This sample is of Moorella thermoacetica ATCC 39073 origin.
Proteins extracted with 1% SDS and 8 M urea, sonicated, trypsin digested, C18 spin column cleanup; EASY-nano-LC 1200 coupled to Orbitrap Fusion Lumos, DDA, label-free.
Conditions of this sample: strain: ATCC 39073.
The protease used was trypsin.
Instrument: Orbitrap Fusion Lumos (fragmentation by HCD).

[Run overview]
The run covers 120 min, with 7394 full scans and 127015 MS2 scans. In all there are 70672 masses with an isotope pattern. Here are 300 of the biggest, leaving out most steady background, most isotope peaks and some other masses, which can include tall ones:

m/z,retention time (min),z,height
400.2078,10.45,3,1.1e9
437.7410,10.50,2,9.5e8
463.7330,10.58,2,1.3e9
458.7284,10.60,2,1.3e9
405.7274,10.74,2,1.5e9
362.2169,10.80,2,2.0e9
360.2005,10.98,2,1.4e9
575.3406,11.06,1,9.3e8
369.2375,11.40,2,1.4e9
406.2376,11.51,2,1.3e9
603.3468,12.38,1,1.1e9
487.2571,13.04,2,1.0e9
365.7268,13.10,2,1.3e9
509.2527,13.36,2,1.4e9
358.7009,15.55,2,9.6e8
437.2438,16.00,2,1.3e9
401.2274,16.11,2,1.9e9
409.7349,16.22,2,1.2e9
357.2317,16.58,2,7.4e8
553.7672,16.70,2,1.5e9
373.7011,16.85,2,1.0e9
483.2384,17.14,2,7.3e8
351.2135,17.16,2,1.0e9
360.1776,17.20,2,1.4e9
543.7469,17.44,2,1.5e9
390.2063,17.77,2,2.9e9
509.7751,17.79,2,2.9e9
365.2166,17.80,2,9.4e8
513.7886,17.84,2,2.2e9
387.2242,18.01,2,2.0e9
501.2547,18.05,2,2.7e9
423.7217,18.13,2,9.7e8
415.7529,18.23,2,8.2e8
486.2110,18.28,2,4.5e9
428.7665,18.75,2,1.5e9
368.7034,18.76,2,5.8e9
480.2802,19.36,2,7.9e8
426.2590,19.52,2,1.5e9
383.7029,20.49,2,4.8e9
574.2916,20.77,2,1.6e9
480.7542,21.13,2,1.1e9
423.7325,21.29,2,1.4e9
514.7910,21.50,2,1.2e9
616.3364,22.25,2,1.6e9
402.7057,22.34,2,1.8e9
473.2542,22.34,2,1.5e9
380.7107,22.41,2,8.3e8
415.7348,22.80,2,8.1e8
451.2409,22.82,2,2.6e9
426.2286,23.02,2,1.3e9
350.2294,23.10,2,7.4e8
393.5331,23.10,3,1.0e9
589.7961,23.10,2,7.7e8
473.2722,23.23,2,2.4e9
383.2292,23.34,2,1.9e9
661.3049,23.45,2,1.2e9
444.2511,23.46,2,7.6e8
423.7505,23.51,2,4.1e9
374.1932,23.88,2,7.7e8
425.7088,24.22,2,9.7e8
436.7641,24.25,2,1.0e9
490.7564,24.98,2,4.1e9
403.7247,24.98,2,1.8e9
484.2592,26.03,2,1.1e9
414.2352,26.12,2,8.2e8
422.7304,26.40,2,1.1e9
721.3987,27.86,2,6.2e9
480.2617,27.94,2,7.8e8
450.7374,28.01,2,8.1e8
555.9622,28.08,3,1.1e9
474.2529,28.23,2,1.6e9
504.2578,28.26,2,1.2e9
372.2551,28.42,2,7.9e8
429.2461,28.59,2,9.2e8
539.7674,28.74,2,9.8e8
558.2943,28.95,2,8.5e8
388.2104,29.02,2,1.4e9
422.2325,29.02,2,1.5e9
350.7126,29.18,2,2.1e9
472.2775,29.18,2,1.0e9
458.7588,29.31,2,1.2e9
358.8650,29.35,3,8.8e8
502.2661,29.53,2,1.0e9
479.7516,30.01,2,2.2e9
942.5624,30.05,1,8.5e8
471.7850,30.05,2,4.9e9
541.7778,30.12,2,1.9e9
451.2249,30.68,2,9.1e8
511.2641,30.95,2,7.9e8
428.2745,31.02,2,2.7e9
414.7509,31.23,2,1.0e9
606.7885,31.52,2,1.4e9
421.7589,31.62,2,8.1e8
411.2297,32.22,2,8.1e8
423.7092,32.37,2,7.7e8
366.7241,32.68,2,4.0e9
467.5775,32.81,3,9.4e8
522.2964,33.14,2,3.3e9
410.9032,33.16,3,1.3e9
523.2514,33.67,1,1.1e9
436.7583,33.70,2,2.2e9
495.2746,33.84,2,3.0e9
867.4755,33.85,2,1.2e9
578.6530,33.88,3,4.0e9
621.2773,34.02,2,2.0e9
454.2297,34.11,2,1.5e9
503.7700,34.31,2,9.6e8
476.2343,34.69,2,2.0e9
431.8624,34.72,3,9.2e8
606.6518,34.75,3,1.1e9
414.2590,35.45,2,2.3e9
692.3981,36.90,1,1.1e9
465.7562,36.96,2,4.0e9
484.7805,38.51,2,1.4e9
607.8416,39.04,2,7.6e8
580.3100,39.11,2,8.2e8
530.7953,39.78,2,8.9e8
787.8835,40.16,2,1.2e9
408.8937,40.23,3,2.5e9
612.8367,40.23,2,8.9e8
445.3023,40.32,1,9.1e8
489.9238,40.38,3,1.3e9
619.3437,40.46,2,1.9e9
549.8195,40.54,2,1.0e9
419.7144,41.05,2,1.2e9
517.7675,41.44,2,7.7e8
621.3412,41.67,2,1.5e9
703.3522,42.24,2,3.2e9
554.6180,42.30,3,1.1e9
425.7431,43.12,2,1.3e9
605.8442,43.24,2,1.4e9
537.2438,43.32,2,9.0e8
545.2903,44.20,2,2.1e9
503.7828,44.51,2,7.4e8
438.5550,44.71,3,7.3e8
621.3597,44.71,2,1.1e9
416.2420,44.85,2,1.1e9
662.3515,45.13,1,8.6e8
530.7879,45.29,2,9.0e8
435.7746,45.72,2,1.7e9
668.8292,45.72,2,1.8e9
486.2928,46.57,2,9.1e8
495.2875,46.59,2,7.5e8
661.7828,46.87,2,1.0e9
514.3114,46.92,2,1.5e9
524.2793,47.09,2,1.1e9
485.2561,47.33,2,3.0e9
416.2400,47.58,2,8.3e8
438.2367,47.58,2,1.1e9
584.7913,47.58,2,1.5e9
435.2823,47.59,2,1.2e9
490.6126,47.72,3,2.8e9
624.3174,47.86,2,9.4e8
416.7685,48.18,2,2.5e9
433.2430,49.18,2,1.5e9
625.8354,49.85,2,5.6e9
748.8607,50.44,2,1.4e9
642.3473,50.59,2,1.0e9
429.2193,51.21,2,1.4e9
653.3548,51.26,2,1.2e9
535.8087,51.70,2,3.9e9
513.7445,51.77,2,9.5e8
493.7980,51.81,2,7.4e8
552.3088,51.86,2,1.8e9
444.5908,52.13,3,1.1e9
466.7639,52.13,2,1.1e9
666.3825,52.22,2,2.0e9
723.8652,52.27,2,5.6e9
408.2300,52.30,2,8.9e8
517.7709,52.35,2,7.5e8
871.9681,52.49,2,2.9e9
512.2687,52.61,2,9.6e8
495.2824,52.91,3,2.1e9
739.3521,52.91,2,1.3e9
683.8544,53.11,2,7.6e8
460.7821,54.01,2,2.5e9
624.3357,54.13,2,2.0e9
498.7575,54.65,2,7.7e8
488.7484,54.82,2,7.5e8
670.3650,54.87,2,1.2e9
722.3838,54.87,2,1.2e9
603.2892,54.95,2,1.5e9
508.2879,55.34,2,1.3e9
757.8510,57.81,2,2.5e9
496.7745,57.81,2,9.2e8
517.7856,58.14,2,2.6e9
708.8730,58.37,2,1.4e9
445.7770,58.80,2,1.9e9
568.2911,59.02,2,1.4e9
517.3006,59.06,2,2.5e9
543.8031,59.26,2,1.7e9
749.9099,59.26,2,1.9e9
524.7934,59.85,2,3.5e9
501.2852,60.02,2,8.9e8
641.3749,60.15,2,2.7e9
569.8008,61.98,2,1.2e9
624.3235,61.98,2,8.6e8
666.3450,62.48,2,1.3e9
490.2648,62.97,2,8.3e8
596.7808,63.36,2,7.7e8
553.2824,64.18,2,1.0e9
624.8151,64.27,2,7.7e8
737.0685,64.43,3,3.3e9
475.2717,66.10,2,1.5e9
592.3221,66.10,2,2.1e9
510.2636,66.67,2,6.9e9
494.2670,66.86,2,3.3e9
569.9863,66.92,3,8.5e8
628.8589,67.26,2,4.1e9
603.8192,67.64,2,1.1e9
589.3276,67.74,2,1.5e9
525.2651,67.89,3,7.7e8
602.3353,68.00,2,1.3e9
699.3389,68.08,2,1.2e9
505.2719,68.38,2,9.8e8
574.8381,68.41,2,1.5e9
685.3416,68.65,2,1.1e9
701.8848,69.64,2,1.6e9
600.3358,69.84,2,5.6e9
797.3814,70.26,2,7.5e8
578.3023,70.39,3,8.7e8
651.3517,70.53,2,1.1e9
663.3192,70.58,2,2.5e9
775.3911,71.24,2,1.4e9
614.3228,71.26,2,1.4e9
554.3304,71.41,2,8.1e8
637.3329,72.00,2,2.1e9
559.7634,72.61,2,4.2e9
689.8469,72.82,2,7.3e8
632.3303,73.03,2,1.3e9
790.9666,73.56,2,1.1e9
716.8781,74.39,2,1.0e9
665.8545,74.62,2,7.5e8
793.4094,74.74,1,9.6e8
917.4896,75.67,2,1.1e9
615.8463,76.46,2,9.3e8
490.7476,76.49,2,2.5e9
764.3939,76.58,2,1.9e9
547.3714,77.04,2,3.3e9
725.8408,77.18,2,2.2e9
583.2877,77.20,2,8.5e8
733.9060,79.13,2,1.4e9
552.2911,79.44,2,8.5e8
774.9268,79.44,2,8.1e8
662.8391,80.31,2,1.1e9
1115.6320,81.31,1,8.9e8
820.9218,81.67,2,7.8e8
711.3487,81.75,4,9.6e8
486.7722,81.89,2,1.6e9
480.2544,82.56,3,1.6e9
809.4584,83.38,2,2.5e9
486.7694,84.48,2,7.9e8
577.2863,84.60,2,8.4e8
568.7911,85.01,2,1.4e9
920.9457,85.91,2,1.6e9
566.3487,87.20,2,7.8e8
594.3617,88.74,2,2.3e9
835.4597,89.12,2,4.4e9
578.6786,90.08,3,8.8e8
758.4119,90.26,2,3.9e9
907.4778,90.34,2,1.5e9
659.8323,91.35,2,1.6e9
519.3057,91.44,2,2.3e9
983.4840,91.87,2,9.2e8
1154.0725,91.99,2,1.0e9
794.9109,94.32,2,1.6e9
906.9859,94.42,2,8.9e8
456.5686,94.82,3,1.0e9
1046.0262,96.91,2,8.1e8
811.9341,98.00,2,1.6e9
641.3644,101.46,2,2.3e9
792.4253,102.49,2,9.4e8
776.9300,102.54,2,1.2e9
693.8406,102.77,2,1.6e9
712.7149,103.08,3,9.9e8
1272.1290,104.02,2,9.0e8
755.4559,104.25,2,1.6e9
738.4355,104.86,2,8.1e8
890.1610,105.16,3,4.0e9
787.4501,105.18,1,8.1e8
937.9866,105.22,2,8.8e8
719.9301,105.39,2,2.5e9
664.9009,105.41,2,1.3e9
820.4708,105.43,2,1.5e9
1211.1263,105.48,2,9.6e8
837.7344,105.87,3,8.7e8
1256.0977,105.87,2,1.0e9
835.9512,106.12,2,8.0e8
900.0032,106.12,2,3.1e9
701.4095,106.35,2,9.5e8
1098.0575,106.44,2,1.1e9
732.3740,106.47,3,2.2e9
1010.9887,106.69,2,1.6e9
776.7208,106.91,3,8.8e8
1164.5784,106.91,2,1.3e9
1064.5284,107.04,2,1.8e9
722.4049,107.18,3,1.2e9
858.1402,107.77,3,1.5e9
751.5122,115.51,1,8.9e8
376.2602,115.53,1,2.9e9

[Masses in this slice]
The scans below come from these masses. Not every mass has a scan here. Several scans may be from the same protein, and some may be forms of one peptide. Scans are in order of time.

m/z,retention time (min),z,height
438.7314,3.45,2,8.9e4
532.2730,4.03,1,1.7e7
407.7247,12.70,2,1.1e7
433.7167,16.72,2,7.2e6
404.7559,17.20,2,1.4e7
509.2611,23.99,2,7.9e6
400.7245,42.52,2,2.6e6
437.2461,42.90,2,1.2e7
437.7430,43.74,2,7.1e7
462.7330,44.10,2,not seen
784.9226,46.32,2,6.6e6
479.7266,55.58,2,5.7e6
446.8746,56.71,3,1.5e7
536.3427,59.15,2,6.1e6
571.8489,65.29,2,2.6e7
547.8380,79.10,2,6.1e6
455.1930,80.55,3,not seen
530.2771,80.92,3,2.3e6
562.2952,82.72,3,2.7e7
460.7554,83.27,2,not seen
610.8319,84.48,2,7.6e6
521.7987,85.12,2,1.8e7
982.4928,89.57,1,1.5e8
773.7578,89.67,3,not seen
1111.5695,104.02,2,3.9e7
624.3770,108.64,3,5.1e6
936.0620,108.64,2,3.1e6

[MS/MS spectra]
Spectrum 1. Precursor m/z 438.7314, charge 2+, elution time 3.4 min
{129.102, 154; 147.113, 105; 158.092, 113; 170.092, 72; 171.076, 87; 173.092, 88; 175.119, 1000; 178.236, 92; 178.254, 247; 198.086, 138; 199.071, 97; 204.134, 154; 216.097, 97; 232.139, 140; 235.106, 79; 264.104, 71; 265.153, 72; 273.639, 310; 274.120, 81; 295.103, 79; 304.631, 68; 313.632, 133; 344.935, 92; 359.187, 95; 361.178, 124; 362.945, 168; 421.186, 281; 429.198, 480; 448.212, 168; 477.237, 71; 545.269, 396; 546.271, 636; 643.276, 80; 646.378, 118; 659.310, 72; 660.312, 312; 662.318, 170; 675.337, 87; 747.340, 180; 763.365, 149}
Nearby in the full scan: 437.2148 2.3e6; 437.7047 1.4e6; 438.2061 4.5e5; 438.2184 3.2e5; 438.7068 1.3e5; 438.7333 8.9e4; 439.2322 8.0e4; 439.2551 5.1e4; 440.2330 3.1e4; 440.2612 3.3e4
ID: unidentified

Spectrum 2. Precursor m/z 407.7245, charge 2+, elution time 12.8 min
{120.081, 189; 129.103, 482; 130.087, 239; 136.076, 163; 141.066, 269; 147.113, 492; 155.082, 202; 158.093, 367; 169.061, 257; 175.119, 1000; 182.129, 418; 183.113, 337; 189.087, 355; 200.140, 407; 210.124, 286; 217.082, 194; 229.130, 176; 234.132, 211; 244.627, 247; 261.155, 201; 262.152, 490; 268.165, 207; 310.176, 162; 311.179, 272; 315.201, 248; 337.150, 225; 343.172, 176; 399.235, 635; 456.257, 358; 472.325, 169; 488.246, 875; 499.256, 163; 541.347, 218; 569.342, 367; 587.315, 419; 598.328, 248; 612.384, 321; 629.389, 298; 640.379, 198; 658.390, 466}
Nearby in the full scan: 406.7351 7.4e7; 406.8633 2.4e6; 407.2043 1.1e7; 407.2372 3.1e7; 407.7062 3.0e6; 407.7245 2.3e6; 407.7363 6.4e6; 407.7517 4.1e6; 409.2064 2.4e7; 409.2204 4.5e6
ID: QVVPESR (prob. 95%)
Protein: Drug resistance transporter EmrB/QacA subfamily (Moth_1211, Q2RJ64)
Marked peaks: [(158.093, "y1-NH3"), (175.119, "y1"), (200.140, "a2"), (210.124, "b2-H2O"), (244.627, "y4^2"), (262.152, "y2"), (310.176, "b3-NH3"), (488.246, "y4"), (587.315, "y5")]
Further peaks fit a co-eluting peptide: RGELLAR, 2+, precursor 407.75. Ions: b3 343.172, b4 456.257, y4 472.325, b5 569.342, b6 640.379, y6 658.390

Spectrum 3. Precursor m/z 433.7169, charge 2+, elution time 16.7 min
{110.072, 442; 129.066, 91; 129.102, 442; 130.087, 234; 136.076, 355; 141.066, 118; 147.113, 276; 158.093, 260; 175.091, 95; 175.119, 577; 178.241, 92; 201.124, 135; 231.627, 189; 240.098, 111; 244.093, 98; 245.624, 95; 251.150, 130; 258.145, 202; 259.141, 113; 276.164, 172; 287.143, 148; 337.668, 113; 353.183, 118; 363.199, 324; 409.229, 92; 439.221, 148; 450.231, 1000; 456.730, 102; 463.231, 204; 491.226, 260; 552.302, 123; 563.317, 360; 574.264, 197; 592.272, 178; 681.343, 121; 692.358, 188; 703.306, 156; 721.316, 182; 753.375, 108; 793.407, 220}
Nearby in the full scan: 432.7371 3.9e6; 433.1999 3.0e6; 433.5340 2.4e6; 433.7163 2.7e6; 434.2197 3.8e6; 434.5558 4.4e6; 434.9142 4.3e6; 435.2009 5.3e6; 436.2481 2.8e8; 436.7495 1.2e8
ID: NAELYEK (prob. 98%)
Protein: DUF5678 domain-containing protein (Moth_0658, Q2RKQ3)
Marked peaks: [(129.102, "y1-H2O"), (130.087, "y1-NH3"), (136.076, "immonium Y"), (147.113, "y1"), (158.093, "a2"), (258.145, "y2-H2O"), (439.221, "y3"), (552.302, "y4"), (681.343, "y5"), (703.306, "b6-NH3")]
Further peaks fit a co-eluting peptide: QELHTEISSTR, 3+, precursor 434.22. Ions: y1 175.119, y3 363.199, y4 450.231, y5 563.317, y6 692.358, y7 793.407

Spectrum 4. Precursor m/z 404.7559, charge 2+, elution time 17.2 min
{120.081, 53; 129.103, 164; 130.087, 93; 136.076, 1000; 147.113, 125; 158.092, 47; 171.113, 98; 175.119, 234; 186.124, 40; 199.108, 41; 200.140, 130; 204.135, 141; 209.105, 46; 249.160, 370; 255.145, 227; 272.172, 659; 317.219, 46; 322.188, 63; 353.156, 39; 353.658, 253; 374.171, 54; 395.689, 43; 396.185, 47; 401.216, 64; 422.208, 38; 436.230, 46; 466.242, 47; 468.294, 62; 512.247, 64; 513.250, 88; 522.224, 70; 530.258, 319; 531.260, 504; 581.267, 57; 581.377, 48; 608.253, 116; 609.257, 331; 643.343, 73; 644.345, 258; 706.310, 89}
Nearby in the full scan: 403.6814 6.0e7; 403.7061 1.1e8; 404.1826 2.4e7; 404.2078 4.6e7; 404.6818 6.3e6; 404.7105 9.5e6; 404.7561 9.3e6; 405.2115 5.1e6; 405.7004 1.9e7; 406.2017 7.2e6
ID: NIHALIK (prob. 90%)
Protein: Uroporphyrinogen decarboxylase (URO-D) (Moth_0425, Q2RLD3)
Marked peaks: [(129.103, "y1-H2O"), (130.087, "y1-NH3"), (147.113, "y1"), (200.140, "a2"), (436.230, "b4"), (581.377, "y5")]

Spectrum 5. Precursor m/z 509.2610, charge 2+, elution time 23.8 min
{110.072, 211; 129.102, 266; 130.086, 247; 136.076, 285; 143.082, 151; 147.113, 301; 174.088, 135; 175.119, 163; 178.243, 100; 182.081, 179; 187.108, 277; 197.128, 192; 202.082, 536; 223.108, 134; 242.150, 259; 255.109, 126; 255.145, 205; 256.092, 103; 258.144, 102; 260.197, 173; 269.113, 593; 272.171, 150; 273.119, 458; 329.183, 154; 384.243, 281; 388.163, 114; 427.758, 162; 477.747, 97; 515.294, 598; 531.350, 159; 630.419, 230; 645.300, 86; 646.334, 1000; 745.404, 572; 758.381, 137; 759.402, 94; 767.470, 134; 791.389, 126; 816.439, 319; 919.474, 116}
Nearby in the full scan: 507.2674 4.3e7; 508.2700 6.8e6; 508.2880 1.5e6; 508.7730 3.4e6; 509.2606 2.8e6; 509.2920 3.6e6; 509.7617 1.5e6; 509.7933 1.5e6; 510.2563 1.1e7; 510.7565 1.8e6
ID: NSAVMGSVPR (prob. 99%)
Protein: Drug resistance transporter EmrB/QacA subfamily (Moth_1211, Q2RJ64)
Marked peaks: [(174.088, "a2"), (175.119, "y1"), (187.108, "internal SV"), (197.128, "internal VP"), (202.082, "b2"), (255.109, "b3-H2O"), (255.145, "y2-NH3"), (256.092, "b3-NH3"), (258.144, "internal SAV"), (272.171, "y2"), (273.119, "b3"), (515.294, "y5"), (646.334, "y6"), (745.404, "y7"), (816.439, "y8")]

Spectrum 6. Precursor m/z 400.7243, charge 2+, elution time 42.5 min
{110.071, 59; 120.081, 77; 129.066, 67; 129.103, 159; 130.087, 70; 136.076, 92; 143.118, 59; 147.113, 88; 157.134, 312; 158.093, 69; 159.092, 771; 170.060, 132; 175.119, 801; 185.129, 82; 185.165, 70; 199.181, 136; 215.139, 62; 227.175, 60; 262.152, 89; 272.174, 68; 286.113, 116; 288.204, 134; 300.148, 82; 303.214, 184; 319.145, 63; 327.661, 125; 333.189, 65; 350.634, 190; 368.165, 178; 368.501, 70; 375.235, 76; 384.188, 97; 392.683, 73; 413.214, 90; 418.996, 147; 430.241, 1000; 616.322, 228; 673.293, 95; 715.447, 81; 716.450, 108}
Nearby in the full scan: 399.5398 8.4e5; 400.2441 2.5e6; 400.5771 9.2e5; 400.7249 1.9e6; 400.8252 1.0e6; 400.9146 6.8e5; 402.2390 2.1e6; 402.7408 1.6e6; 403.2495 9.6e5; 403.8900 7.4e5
ID: ALWPGTR (prob. 70%)
Protein: Replication restart protein PriA (priA, Q2RK26), if the peptide is right
Marked peaks: [(157.134, "a2"), (158.093, "y1-NH3"), (159.092, "immonium W"), (175.119, "y1"), (185.129, "b2"), (300.148, "y5-NH3^2"), (333.189, "y3"), (413.214, "y4-NH3"), (430.241, "y4"), (616.322, "y5")]

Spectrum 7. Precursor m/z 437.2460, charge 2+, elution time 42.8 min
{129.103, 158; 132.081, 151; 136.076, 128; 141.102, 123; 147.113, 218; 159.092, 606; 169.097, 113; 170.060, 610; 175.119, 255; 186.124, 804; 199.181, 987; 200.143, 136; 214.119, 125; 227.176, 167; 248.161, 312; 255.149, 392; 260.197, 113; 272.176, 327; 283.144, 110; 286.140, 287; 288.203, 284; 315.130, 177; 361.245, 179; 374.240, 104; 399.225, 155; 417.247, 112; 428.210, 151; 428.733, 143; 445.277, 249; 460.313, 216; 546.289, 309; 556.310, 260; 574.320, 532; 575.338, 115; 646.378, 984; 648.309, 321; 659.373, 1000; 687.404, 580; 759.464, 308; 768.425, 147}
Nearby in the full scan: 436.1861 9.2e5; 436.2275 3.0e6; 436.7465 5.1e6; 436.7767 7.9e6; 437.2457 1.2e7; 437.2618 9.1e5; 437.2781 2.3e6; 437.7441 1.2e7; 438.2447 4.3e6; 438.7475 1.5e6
ID: WLEANIK (prob. 99%)
Protein: Uroporphyrinogen decarboxylase (URO-D) (Moth_0425, Q2RLD3)
Marked peaks: [(129.103, "y1-H2O"), (147.113, "y1"), (159.092, "immonium W"), (260.197, "y2"), (272.176, "a2"), (315.130, "internal EAN"), (374.240, "y3"), (428.733, "parent-NH3^2"), (445.277, "y4"), (556.310, "y5-H2O"), (574.320, "y5"), (687.404, "y6")]
Further peaks fit a co-eluting peptide: IIADVLTK, 2+, precursor 436.78. Ions: b2 227.176, y2 248.161, y3 361.245, y4 460.313, y5 575.338, y6 646.378, y7 759.464

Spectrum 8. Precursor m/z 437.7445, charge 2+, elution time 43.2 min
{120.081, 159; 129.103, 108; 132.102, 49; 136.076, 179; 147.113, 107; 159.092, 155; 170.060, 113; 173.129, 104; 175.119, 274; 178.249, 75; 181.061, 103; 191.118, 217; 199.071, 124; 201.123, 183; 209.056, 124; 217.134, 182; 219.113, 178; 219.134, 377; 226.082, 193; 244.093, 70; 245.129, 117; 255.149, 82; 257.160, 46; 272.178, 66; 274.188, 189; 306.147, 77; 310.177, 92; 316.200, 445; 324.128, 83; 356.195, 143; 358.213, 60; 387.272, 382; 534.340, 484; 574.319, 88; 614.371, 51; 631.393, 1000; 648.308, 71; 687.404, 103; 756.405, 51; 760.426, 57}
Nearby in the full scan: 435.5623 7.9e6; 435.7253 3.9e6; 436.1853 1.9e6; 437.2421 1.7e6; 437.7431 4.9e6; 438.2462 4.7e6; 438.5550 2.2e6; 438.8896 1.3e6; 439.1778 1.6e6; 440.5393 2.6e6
ID: ENPFIVR (prob. 90%)
Protein: NADP(+)-dependent formate dehydrogenase subunit alpha (fdhA, P77908)
Marked peaks: [(120.081, "immonium F"), (175.119, "y1"), (217.134, "internal PF-CO"), (226.082, "b2-H2O"), (244.093, "b2"), (245.129, "internal PF"), (257.160, "y2-NH3"), (274.188, "y2"), (316.200, "y5^2"), (358.213, "internal PFI"), (387.272, "y3"), (534.340, "y4"), (614.371, "y5-NH3"), (631.393, "y5")]

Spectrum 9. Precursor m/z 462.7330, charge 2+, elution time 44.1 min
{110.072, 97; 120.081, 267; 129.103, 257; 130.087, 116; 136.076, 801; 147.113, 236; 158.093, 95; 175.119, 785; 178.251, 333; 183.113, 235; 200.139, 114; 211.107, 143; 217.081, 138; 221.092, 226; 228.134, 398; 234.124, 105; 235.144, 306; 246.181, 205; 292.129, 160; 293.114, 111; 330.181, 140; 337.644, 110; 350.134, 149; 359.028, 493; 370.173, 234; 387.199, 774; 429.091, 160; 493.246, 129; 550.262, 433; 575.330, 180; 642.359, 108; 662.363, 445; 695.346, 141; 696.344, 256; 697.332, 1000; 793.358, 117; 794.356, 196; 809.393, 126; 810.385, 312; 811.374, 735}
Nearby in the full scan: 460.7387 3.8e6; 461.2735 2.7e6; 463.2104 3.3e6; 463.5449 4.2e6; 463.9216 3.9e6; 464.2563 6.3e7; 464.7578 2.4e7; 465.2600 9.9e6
ID: INFYPDR (prob. 99%)
Protein: Uroporphyrinogen decarboxylase (URO-D) (Moth_0425, Q2RLD3)
Marked peaks: [(120.081, "immonium F"), (136.076, "immonium Y"), (158.093, "y1-NH3"), (175.119, "y1"), (200.139, "a2"), (211.107, "b2-NH3"), (228.134, "b2"), (370.173, "y3-NH3"), (387.199, "y3"), (550.262, "y4"), (697.332, "y5"), (793.358, "y6-H2O"), (811.374, "y6")]

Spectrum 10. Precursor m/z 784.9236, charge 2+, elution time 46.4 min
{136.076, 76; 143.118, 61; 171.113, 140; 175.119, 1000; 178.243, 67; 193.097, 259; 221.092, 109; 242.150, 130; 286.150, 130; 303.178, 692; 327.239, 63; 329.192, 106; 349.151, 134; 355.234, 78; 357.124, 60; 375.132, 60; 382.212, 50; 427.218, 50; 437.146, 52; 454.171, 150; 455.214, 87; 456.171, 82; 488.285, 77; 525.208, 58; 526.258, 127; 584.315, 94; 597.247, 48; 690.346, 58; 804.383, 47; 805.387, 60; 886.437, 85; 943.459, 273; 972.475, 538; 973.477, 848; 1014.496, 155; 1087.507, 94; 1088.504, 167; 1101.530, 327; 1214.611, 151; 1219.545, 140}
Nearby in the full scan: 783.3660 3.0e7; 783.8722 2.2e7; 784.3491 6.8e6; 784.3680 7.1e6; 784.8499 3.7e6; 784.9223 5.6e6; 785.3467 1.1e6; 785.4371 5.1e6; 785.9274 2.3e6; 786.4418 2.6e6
ID: AGIILSAGGGTSPGTPGR (prob. 99%)
Protein: Uroporphyrinogen decarboxylase (URO-D) (Moth_0425, Q2RLD3)
Marked peaks: [(175.119, "y1"), (242.150, "b3"), (327.239, "a4"), (329.192, "y3"), (355.234, "b4"), (584.315, "y6"), (886.437, "y10"), (943.459, "y11"), (1014.496, "y12"), (1101.530, "y13"), (1214.611, "y14")]
Further peaks fit a co-eluting peptide: GYQMDPANSDEALR, 2+, precursor 783.84. Ions: b2 221.092, b3 349.151, y4 488.285, y6 690.346, y7 804.383, y9 972.475, y10 1087.507

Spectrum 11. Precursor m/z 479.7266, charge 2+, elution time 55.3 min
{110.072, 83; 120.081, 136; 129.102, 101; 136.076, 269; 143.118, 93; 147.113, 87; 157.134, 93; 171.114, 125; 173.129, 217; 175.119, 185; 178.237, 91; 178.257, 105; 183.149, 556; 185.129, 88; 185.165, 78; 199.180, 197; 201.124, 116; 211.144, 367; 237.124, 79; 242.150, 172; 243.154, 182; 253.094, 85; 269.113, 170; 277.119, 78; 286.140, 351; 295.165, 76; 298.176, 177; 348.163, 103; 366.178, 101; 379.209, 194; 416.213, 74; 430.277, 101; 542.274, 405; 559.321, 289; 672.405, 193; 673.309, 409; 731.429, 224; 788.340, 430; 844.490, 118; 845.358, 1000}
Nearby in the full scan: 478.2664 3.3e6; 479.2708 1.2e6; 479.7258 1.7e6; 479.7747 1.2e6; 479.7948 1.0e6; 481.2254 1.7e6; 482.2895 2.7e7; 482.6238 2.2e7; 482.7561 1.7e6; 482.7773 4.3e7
ID: LGDMYGFR (prob. 99%)
Protein: Drug resistance transporter EmrB/QacA subfamily (Moth_1211, Q2RJ64)
Marked peaks: [(120.081, "immonium F"), (136.076, "immonium Y"), (143.118, "a2"), (171.114, "b2"), (175.119, "y1"), (286.140, "b3"), (379.209, "y3"), (542.274, "y4"), (673.309, "y5"), (788.340, "y6"), (845.358, "y7")]

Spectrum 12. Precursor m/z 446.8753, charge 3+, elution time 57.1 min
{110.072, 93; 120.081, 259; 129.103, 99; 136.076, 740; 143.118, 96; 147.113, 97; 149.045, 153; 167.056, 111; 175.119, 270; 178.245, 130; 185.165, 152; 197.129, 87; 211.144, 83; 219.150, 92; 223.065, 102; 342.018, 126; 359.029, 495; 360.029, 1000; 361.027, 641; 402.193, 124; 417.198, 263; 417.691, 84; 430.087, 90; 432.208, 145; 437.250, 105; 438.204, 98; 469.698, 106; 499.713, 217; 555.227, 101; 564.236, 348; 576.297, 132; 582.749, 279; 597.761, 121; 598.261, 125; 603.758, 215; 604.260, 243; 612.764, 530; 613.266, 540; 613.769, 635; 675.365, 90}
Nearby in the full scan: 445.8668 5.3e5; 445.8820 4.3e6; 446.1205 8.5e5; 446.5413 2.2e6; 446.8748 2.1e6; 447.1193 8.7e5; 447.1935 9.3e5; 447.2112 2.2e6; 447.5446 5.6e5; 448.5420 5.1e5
ID: not identified

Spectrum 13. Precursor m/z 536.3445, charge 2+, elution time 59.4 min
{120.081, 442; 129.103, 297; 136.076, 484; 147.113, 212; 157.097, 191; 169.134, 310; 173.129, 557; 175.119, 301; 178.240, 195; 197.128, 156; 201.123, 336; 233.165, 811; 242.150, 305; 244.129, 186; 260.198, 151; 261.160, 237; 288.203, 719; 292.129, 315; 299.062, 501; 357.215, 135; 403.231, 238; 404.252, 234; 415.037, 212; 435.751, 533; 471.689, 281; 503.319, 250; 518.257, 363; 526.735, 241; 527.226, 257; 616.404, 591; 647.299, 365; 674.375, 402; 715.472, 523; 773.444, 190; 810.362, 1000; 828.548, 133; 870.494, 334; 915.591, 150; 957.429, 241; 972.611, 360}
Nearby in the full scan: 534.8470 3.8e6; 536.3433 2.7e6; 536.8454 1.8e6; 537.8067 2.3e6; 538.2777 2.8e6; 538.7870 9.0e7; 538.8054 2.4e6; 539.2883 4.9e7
ID: VGSLVLVTVGK (prob. 99%)
Protein: Replication restart protein PriA (priA, Q2RK26)
Marked peaks: [(129.103, "a2"), (147.113, "y1"), (157.097, "b2"), (244.129, "b3"), (357.215, "b4"), (404.252, "y4"), (503.319, "y5"), (616.404, "y6"), (715.472, "y7"), (828.548, "y8"), (915.591, "y9"), (972.611, "y10")]

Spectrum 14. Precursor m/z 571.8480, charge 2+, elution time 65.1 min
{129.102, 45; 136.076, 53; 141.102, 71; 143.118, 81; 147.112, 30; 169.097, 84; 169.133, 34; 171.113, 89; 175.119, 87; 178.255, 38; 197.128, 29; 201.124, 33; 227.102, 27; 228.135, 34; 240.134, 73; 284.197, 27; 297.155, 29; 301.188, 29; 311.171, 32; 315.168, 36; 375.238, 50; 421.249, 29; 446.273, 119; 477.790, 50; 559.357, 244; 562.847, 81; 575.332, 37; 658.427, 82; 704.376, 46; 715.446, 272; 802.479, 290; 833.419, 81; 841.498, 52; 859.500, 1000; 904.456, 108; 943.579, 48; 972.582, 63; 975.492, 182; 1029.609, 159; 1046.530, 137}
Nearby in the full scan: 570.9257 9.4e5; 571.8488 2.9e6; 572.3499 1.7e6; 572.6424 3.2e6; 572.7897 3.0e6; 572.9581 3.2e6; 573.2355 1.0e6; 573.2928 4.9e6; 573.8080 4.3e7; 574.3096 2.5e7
ID: LGIGSGVLATVR (prob. 99%)
Protein: Drug resistance transporter EmrB/QacA subfamily (Moth_1211, Q2RJ64)
Marked peaks: [(143.118, "a2"), (171.113, "b2"), (175.119, "y1"), (201.124, "internal TV"), (228.135, "internal GIG"), (284.197, "b3"), (315.168, "internal GIGS"), (375.238, "y3"), (421.249, "y9-H2O^2"), (446.273, "y4"), (477.790, "y10-H2O^2"), (559.357, "y5"), (562.847, "parent-H2O^2"), (658.427, "y6"), (715.446, "y7"), (802.479, "y8"), (859.500, "y9"), (972.582, "y10"), (1029.609, "y11")]

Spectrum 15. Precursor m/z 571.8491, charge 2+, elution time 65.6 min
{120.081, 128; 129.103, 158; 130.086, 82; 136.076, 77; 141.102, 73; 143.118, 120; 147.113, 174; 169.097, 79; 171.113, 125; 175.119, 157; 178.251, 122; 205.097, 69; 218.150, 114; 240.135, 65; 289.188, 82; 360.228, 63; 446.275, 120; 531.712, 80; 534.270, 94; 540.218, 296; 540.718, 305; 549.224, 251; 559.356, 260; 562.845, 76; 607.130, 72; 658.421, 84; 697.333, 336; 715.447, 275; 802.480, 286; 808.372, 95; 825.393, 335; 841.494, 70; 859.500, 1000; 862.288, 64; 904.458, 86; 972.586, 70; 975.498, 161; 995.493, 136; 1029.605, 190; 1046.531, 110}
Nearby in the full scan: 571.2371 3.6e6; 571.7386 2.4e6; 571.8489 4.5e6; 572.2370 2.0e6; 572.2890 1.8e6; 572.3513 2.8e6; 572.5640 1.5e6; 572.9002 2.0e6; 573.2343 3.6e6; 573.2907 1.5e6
The same precursor as scan 14. Recurring here: that scan's y4, y5, y6, y7, y8, y9, y10 and y11.
ID: LGIGSGVLATVR (prob. 99%)
Protein: Drug resistance transporter EmrB/QacA subfamily (Moth_1211, Q2RJ64)
Marked peaks: [(143.118, "a2"), (171.113, "b2"), (175.119, "y1"), (446.275, "y4"), (559.356, "y5"), (562.845, "parent-H2O^2"), (658.421, "y6"), (715.447, "y7"), (802.480, "y8"), (841.494, "y9-H2O"), (859.500, "y9"), (972.586, "y10"), (1029.605, "y11")]
Further peaks fit a co-eluting peptide: FGIQYEVMR, 2+, precursor 571.79. Ions: b2 205.097, y4 534.270, y5 697.333, y6 825.393, y8 995.493

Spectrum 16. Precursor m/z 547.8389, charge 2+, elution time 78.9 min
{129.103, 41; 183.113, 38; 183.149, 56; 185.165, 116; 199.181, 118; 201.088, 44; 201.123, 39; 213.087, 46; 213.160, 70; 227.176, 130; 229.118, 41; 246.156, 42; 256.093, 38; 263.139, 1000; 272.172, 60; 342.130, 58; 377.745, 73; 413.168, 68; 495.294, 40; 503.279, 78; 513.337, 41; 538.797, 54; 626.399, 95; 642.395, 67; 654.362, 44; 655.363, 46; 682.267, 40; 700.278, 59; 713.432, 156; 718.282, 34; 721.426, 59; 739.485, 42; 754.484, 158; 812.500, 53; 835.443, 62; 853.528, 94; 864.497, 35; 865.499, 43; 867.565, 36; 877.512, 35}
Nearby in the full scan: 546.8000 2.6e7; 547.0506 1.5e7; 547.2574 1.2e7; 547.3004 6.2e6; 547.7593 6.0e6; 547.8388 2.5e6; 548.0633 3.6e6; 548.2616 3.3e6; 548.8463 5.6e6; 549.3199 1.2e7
ID: GAINLLQLPR (prob. 90%)
Protein: Replication restart protein PriA (priA, Q2RK26)
Marked peaks: [(272.172, "y2"), (626.399, "y5"), (739.485, "y6"), (853.528, "y7")]

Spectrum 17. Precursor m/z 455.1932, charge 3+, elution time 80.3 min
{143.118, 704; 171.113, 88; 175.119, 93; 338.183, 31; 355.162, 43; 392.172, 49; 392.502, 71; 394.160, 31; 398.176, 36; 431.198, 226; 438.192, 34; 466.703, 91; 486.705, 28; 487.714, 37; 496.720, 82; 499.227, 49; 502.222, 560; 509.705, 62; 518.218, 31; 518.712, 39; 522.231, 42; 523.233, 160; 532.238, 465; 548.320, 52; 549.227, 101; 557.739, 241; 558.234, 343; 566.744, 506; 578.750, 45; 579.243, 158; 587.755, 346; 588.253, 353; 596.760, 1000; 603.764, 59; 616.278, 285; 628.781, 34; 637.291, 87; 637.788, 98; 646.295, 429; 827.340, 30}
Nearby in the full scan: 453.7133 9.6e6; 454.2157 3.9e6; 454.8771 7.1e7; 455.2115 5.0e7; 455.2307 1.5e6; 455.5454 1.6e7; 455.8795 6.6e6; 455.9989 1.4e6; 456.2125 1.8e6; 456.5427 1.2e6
ID: unassigned

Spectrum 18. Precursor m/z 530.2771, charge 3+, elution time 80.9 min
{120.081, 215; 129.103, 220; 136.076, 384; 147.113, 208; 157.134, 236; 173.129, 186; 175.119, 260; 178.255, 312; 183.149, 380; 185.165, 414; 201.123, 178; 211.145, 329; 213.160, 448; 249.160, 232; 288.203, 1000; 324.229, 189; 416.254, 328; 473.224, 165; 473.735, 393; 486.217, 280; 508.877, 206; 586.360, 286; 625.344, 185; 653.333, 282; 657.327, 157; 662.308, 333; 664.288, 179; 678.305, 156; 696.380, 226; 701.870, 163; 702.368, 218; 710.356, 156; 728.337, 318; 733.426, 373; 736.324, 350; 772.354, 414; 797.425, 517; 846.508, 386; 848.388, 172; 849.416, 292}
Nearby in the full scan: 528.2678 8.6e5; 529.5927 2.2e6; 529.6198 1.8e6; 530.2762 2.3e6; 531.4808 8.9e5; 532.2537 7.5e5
ID: not identified

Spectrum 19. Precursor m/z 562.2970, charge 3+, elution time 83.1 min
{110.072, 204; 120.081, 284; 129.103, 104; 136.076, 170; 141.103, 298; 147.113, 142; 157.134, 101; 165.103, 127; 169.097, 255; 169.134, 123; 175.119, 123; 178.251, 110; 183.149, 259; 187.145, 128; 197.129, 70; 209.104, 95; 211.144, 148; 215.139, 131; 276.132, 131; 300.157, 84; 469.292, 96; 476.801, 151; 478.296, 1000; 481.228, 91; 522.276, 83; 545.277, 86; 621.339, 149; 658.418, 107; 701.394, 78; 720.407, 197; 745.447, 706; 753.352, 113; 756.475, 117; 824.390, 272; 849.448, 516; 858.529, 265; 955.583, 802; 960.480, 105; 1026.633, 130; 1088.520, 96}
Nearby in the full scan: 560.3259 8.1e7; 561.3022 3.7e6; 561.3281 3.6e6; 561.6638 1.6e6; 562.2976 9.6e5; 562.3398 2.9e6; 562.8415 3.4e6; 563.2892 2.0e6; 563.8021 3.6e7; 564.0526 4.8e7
ID: VQEPMLDLTLFHNK (prob. 60%)
Protein: Drug resistance transporter EmrB/QacA subfamily (Moth_1211, Q2RJ64), if the peptide is right
Marked peaks: [(110.072, "immonium H"), (120.081, "immonium F"), (129.103, "y1-H2O"), (147.113, "y1"), (545.277, "y4")]

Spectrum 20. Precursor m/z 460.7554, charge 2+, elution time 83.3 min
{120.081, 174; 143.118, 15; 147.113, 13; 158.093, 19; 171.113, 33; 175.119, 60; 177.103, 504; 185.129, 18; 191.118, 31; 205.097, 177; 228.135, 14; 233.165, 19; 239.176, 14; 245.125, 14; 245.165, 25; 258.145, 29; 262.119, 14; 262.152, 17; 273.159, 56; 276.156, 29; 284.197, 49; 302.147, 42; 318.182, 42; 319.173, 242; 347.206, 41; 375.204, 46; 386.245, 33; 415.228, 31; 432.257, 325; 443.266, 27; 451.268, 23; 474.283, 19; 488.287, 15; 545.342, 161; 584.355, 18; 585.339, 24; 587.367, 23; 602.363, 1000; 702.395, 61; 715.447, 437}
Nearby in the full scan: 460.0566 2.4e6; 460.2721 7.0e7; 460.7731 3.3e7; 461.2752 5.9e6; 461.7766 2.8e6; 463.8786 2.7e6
ID: AFDIIWR (prob. 90%)
Protein: Drug resistance transporter EmrB/QacA subfamily (Moth_1211, Q2RJ64)
Marked peaks: [(120.081, "immonium F"), (158.093, "y1-NH3"), (175.119, "y1"), (191.118, "a2"), (474.283, "y3"), (587.367, "y4"), (702.395, "y5")]
Further peaks fit a co-eluting peptide: GFLGLLGSR, 2+, precursor 460.27. Ions: b2 205.097, y2 262.152, b3 318.182, y3 319.173, b4 375.204, y4 432.257, b5 488.287, y5 545.342, y6 602.363, y7 715.447

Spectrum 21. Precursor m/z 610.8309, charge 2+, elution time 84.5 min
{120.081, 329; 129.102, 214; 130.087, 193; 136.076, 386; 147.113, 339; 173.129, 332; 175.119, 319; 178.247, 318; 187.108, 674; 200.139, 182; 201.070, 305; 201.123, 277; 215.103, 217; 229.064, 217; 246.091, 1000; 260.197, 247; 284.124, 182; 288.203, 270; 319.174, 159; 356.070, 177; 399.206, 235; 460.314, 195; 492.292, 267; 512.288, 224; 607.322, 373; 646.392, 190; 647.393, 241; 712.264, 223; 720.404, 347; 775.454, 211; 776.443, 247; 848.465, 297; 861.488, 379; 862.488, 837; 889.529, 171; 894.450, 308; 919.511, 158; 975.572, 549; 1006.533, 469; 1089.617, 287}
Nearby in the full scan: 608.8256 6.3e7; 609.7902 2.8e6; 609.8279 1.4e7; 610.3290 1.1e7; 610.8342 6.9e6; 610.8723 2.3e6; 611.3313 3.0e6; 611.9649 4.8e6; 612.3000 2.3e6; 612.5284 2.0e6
ID: MNLSQWSIIK at M+1 (prob. 99%)
Protein: Uroporphyrinogen decarboxylase (URO-D) (Moth_0425, Q2RLD3)
Marked peaks: [(129.102, "y1-H2O"), (130.087, "y1-NH3"), (147.113, "y1"), (229.064, "b2-NH3"), (246.091, "b2"), (260.197, "y2"), (460.314, "y4"), (646.392, "y5"), (647.393, "y5+i"), (861.488, "y7"), (862.488, "y7+i")]

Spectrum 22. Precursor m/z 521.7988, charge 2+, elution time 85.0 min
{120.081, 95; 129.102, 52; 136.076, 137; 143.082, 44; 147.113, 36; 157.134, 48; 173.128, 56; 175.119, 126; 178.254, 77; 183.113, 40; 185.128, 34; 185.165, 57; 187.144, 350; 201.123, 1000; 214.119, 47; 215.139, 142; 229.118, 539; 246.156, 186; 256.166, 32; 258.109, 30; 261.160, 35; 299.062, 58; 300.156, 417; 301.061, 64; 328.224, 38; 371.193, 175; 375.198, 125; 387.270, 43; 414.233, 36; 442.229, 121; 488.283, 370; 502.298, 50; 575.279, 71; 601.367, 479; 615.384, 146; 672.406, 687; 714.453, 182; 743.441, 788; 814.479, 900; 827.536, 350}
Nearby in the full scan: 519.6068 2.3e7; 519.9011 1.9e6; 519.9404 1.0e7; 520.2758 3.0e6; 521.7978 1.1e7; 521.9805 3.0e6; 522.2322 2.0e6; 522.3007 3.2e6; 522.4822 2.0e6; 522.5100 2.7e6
ID: DLAAAILEAR (prob. 99%)
Protein: Recombination protein RecR (recR, Q2RMH0)
Marked peaks: [(143.082, "internal AA"), (157.134, "internal LA-CO"), (175.119, "y1"), (185.128, "internal LA"), (201.123, "a2"), (214.119, "internal AAA"), (229.118, "b2"), (246.156, "y2"), (256.166, "internal LAA"), (300.156, "b3"), (371.193, "b4"), (375.198, "y3"), (414.233, "a5"), (442.229, "b5"), (488.283, "y4"), (601.367, "y5"), (672.406, "y6"), (743.441, "y7"), (814.479, "y8")]
Further peaks fit a co-eluting peptide: TIIVIDVLR, 2+, precursor 521.34. Ions: b2 215.139, b3 328.224, y3 387.270, y4 502.298, y5 615.384, y6 714.453, y7 827.536

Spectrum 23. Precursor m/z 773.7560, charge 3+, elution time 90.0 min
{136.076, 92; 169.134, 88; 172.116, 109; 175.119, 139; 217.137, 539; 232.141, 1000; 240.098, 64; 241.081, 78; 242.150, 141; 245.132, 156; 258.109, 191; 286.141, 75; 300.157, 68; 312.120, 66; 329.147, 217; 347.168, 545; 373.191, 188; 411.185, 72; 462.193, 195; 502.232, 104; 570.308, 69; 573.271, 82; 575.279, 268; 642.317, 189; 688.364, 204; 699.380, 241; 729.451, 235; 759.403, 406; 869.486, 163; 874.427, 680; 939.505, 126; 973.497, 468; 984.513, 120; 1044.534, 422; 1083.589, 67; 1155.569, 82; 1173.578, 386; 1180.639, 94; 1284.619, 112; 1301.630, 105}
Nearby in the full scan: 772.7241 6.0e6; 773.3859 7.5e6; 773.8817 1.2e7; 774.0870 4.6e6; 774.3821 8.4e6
ID: GLYHVLQGAISPVDGIGPEQLR (prob. 90%)
Protein: Recombination protein RecR (recR, Q2RMH0)
Marked peaks: [(136.076, "immonium Y"), (175.119, "y1"), (570.308, "b5"), (699.380, "y6"), (869.486, "y8"), (939.505, "b9"), (984.513, "y9"), (1083.589, "y10"), (1180.639, "y11")]

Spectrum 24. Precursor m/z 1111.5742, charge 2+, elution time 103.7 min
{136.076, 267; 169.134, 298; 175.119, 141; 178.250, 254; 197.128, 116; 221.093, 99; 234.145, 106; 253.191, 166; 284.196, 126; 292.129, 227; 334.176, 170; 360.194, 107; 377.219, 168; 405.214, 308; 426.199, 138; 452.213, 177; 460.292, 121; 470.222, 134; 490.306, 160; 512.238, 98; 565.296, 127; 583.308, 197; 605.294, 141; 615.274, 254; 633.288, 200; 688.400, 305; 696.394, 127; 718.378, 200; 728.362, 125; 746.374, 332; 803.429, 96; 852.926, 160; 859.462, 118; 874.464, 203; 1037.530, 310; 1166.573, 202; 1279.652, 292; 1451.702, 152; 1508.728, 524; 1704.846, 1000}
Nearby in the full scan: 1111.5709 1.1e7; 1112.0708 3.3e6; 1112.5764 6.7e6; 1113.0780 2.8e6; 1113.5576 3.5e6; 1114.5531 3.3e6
ID: LAYGLPVGGDLEYADEVTLAR (prob. 99%)
Protein: Recombination protein RecR (recR, Q2RMH0)
Marked peaks: [(136.076, "immonium Y"), (169.134, "internal PV-CO"), (175.119, "y1"), (197.128, "internal PV"), (221.093, "internal YG"), (292.129, "internal AYG"), (334.176, "internal YGL"), (377.219, "a4"), (405.214, "b4"), (426.199, "internal PVGGD"), (460.292, "y4"), (688.400, "y6"), (803.429, "y7"), (852.926, "y16^2"), (874.464, "y8"), (1037.530, "y9"), (1166.573, "y10"), (1279.652, "y11"), (1451.702, "y13"), (1508.728, "y14"), (1704.846, "y16")]

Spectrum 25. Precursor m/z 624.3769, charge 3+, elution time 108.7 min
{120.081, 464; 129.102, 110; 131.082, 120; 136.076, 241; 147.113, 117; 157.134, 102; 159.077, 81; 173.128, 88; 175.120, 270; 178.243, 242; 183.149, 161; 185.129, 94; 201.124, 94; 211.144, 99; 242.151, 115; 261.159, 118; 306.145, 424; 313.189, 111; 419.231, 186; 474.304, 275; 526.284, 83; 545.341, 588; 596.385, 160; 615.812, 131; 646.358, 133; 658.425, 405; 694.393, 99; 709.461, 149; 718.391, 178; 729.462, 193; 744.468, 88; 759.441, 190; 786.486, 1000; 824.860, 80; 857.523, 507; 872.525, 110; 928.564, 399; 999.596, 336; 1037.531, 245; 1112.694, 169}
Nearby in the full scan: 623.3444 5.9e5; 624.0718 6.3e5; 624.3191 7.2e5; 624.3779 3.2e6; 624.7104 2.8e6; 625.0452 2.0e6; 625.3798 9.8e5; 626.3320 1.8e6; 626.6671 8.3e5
ID: SAFLVGAILAAAGAIASLVR (prob. 99%)
Protein: Drug resistance transporter EmrB/QacA subfamily (Moth_1211, Q2RJ64)
Marked peaks: [(120.081, "immonium F"), (131.082, "a2"), (157.134, "internal AI-CO"), (159.077, "b2"), (173.128, "internal SL-CO"), (175.120, "y1"), (185.129, "internal AI"), (201.124, "internal SL"), (242.151, "internal GAI"), (261.159, "internal FL"), (306.145, "b3"), (313.189, "internal AGAI"), (419.231, "b4"), (474.304, "y4"), (545.341, "y5"), (646.358, "b7"), (658.425, "y6"), (729.462, "y7"), (759.441, "b8"), (786.486, "y8"), (857.523, "y9"), (872.525, "b9"), (928.564, "y10"), (999.596, "y11")]

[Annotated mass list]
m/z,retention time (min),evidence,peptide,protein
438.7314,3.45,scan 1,unknown,-
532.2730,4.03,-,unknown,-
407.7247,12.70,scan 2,QVVPESR,Drug resistance transporter EmrB/QacA subfamily (Q2RJ64)
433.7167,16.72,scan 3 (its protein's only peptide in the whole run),NAELYEK,DUF5678 domain-containing protein (Q2RKQ3) (rests on one peptide)
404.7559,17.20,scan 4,NIHALIK,Uroporphyrinogen decarboxylase (URO-D) (Q2RLD3)
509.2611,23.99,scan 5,NSAVMGSVPR,Drug resistance transporter EmrB/QacA subfamily (Q2RJ64)
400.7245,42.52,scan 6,ALWPGTR (uncertain),"priA, if the peptide is right"
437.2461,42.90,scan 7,WLEANIK,Uroporphyrinogen decarboxylase (URO-D) (Q2RLD3)
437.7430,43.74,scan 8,ENPFIVR,fdhA
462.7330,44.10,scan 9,INFYPDR,Uroporphyrinogen decarboxylase (URO-D) (Q2RLD3)
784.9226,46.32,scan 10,AGIILSAGGGTSPGTPGR,Uroporphyrinogen decarboxylase (URO-D) (Q2RLD3)
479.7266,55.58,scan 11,LGDMYGFR,Drug resistance transporter EmrB/QacA subfamily (Q2RJ64)
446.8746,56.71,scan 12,unknown,-
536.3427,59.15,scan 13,VGSLVLVTVGK,priA
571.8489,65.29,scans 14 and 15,LGIGSGVLATVR,Drug resistance transporter EmrB/QacA subfamily (Q2RJ64)
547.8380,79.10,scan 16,GAINLLQLPR,priA
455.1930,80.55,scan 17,unknown,-
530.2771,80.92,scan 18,unknown,-
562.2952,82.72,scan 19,VQEPMLDLTLFHNK (uncertain),"Drug resistance transporter EmrB/QacA subfamily (Q2RJ64), if the peptide is right"
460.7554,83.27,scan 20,AFDIIWR,Drug resistance transporter EmrB/QacA subfamily (Q2RJ64)
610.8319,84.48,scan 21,MNLSQWSIIK at M+1,Uroporphyrinogen decarboxylase (URO-D) (Q2RLD3)
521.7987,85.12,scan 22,DLAAAILEAR,recR
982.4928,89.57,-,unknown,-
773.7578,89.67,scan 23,GLYHVLQGAISPVDGIGPEQLR,recR
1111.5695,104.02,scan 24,LAYGLPVGGDLEYADEVTLAR,recR
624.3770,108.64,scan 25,SAFLVGAILAAAGAIASLVR,Drug resistance transporter EmrB/QacA subfamily (Q2RJ64)
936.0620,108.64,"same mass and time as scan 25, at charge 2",SAFLVGAILAAAGAIASLVR,Drug resistance transporter EmrB/QacA subfamily (Q2RJ64)

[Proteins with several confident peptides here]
- Scans 2, 5, 11, 14, 15, 20 and 25: 6 peptides of Drug resistance transporter EmrB/QacA subfamily (Moth_1211, Q2RJ64). These scans cover residues 74-81, 189-195, 360-366, 382-391, 394-405 and 446-465 of its 474 residues. Scan 19 may belong here too.
- Scans 4, 7, 9, 10 and 21: 5 peptides of Uroporphyrinogen decarboxylase (URO-D) (Moth_0425, Q2RLD3). These scans cover residues 1-10, 50-56, 87-93 and 314-338 of its 343 residues.
- Scans 13 and 16: 2 peptides of Replication restart protein PriA (priA, Q2RK26). These scans cover residues 35-45 and 464-473 of its 821 residues. Scan 6 may belong here too.
- Scans 22, 23 and 24: 3 peptides of Recombination protein RecR (recR, Q2RMH0). These scans cover residues 42-51, 102-123 and 170-190 of its 199 residues.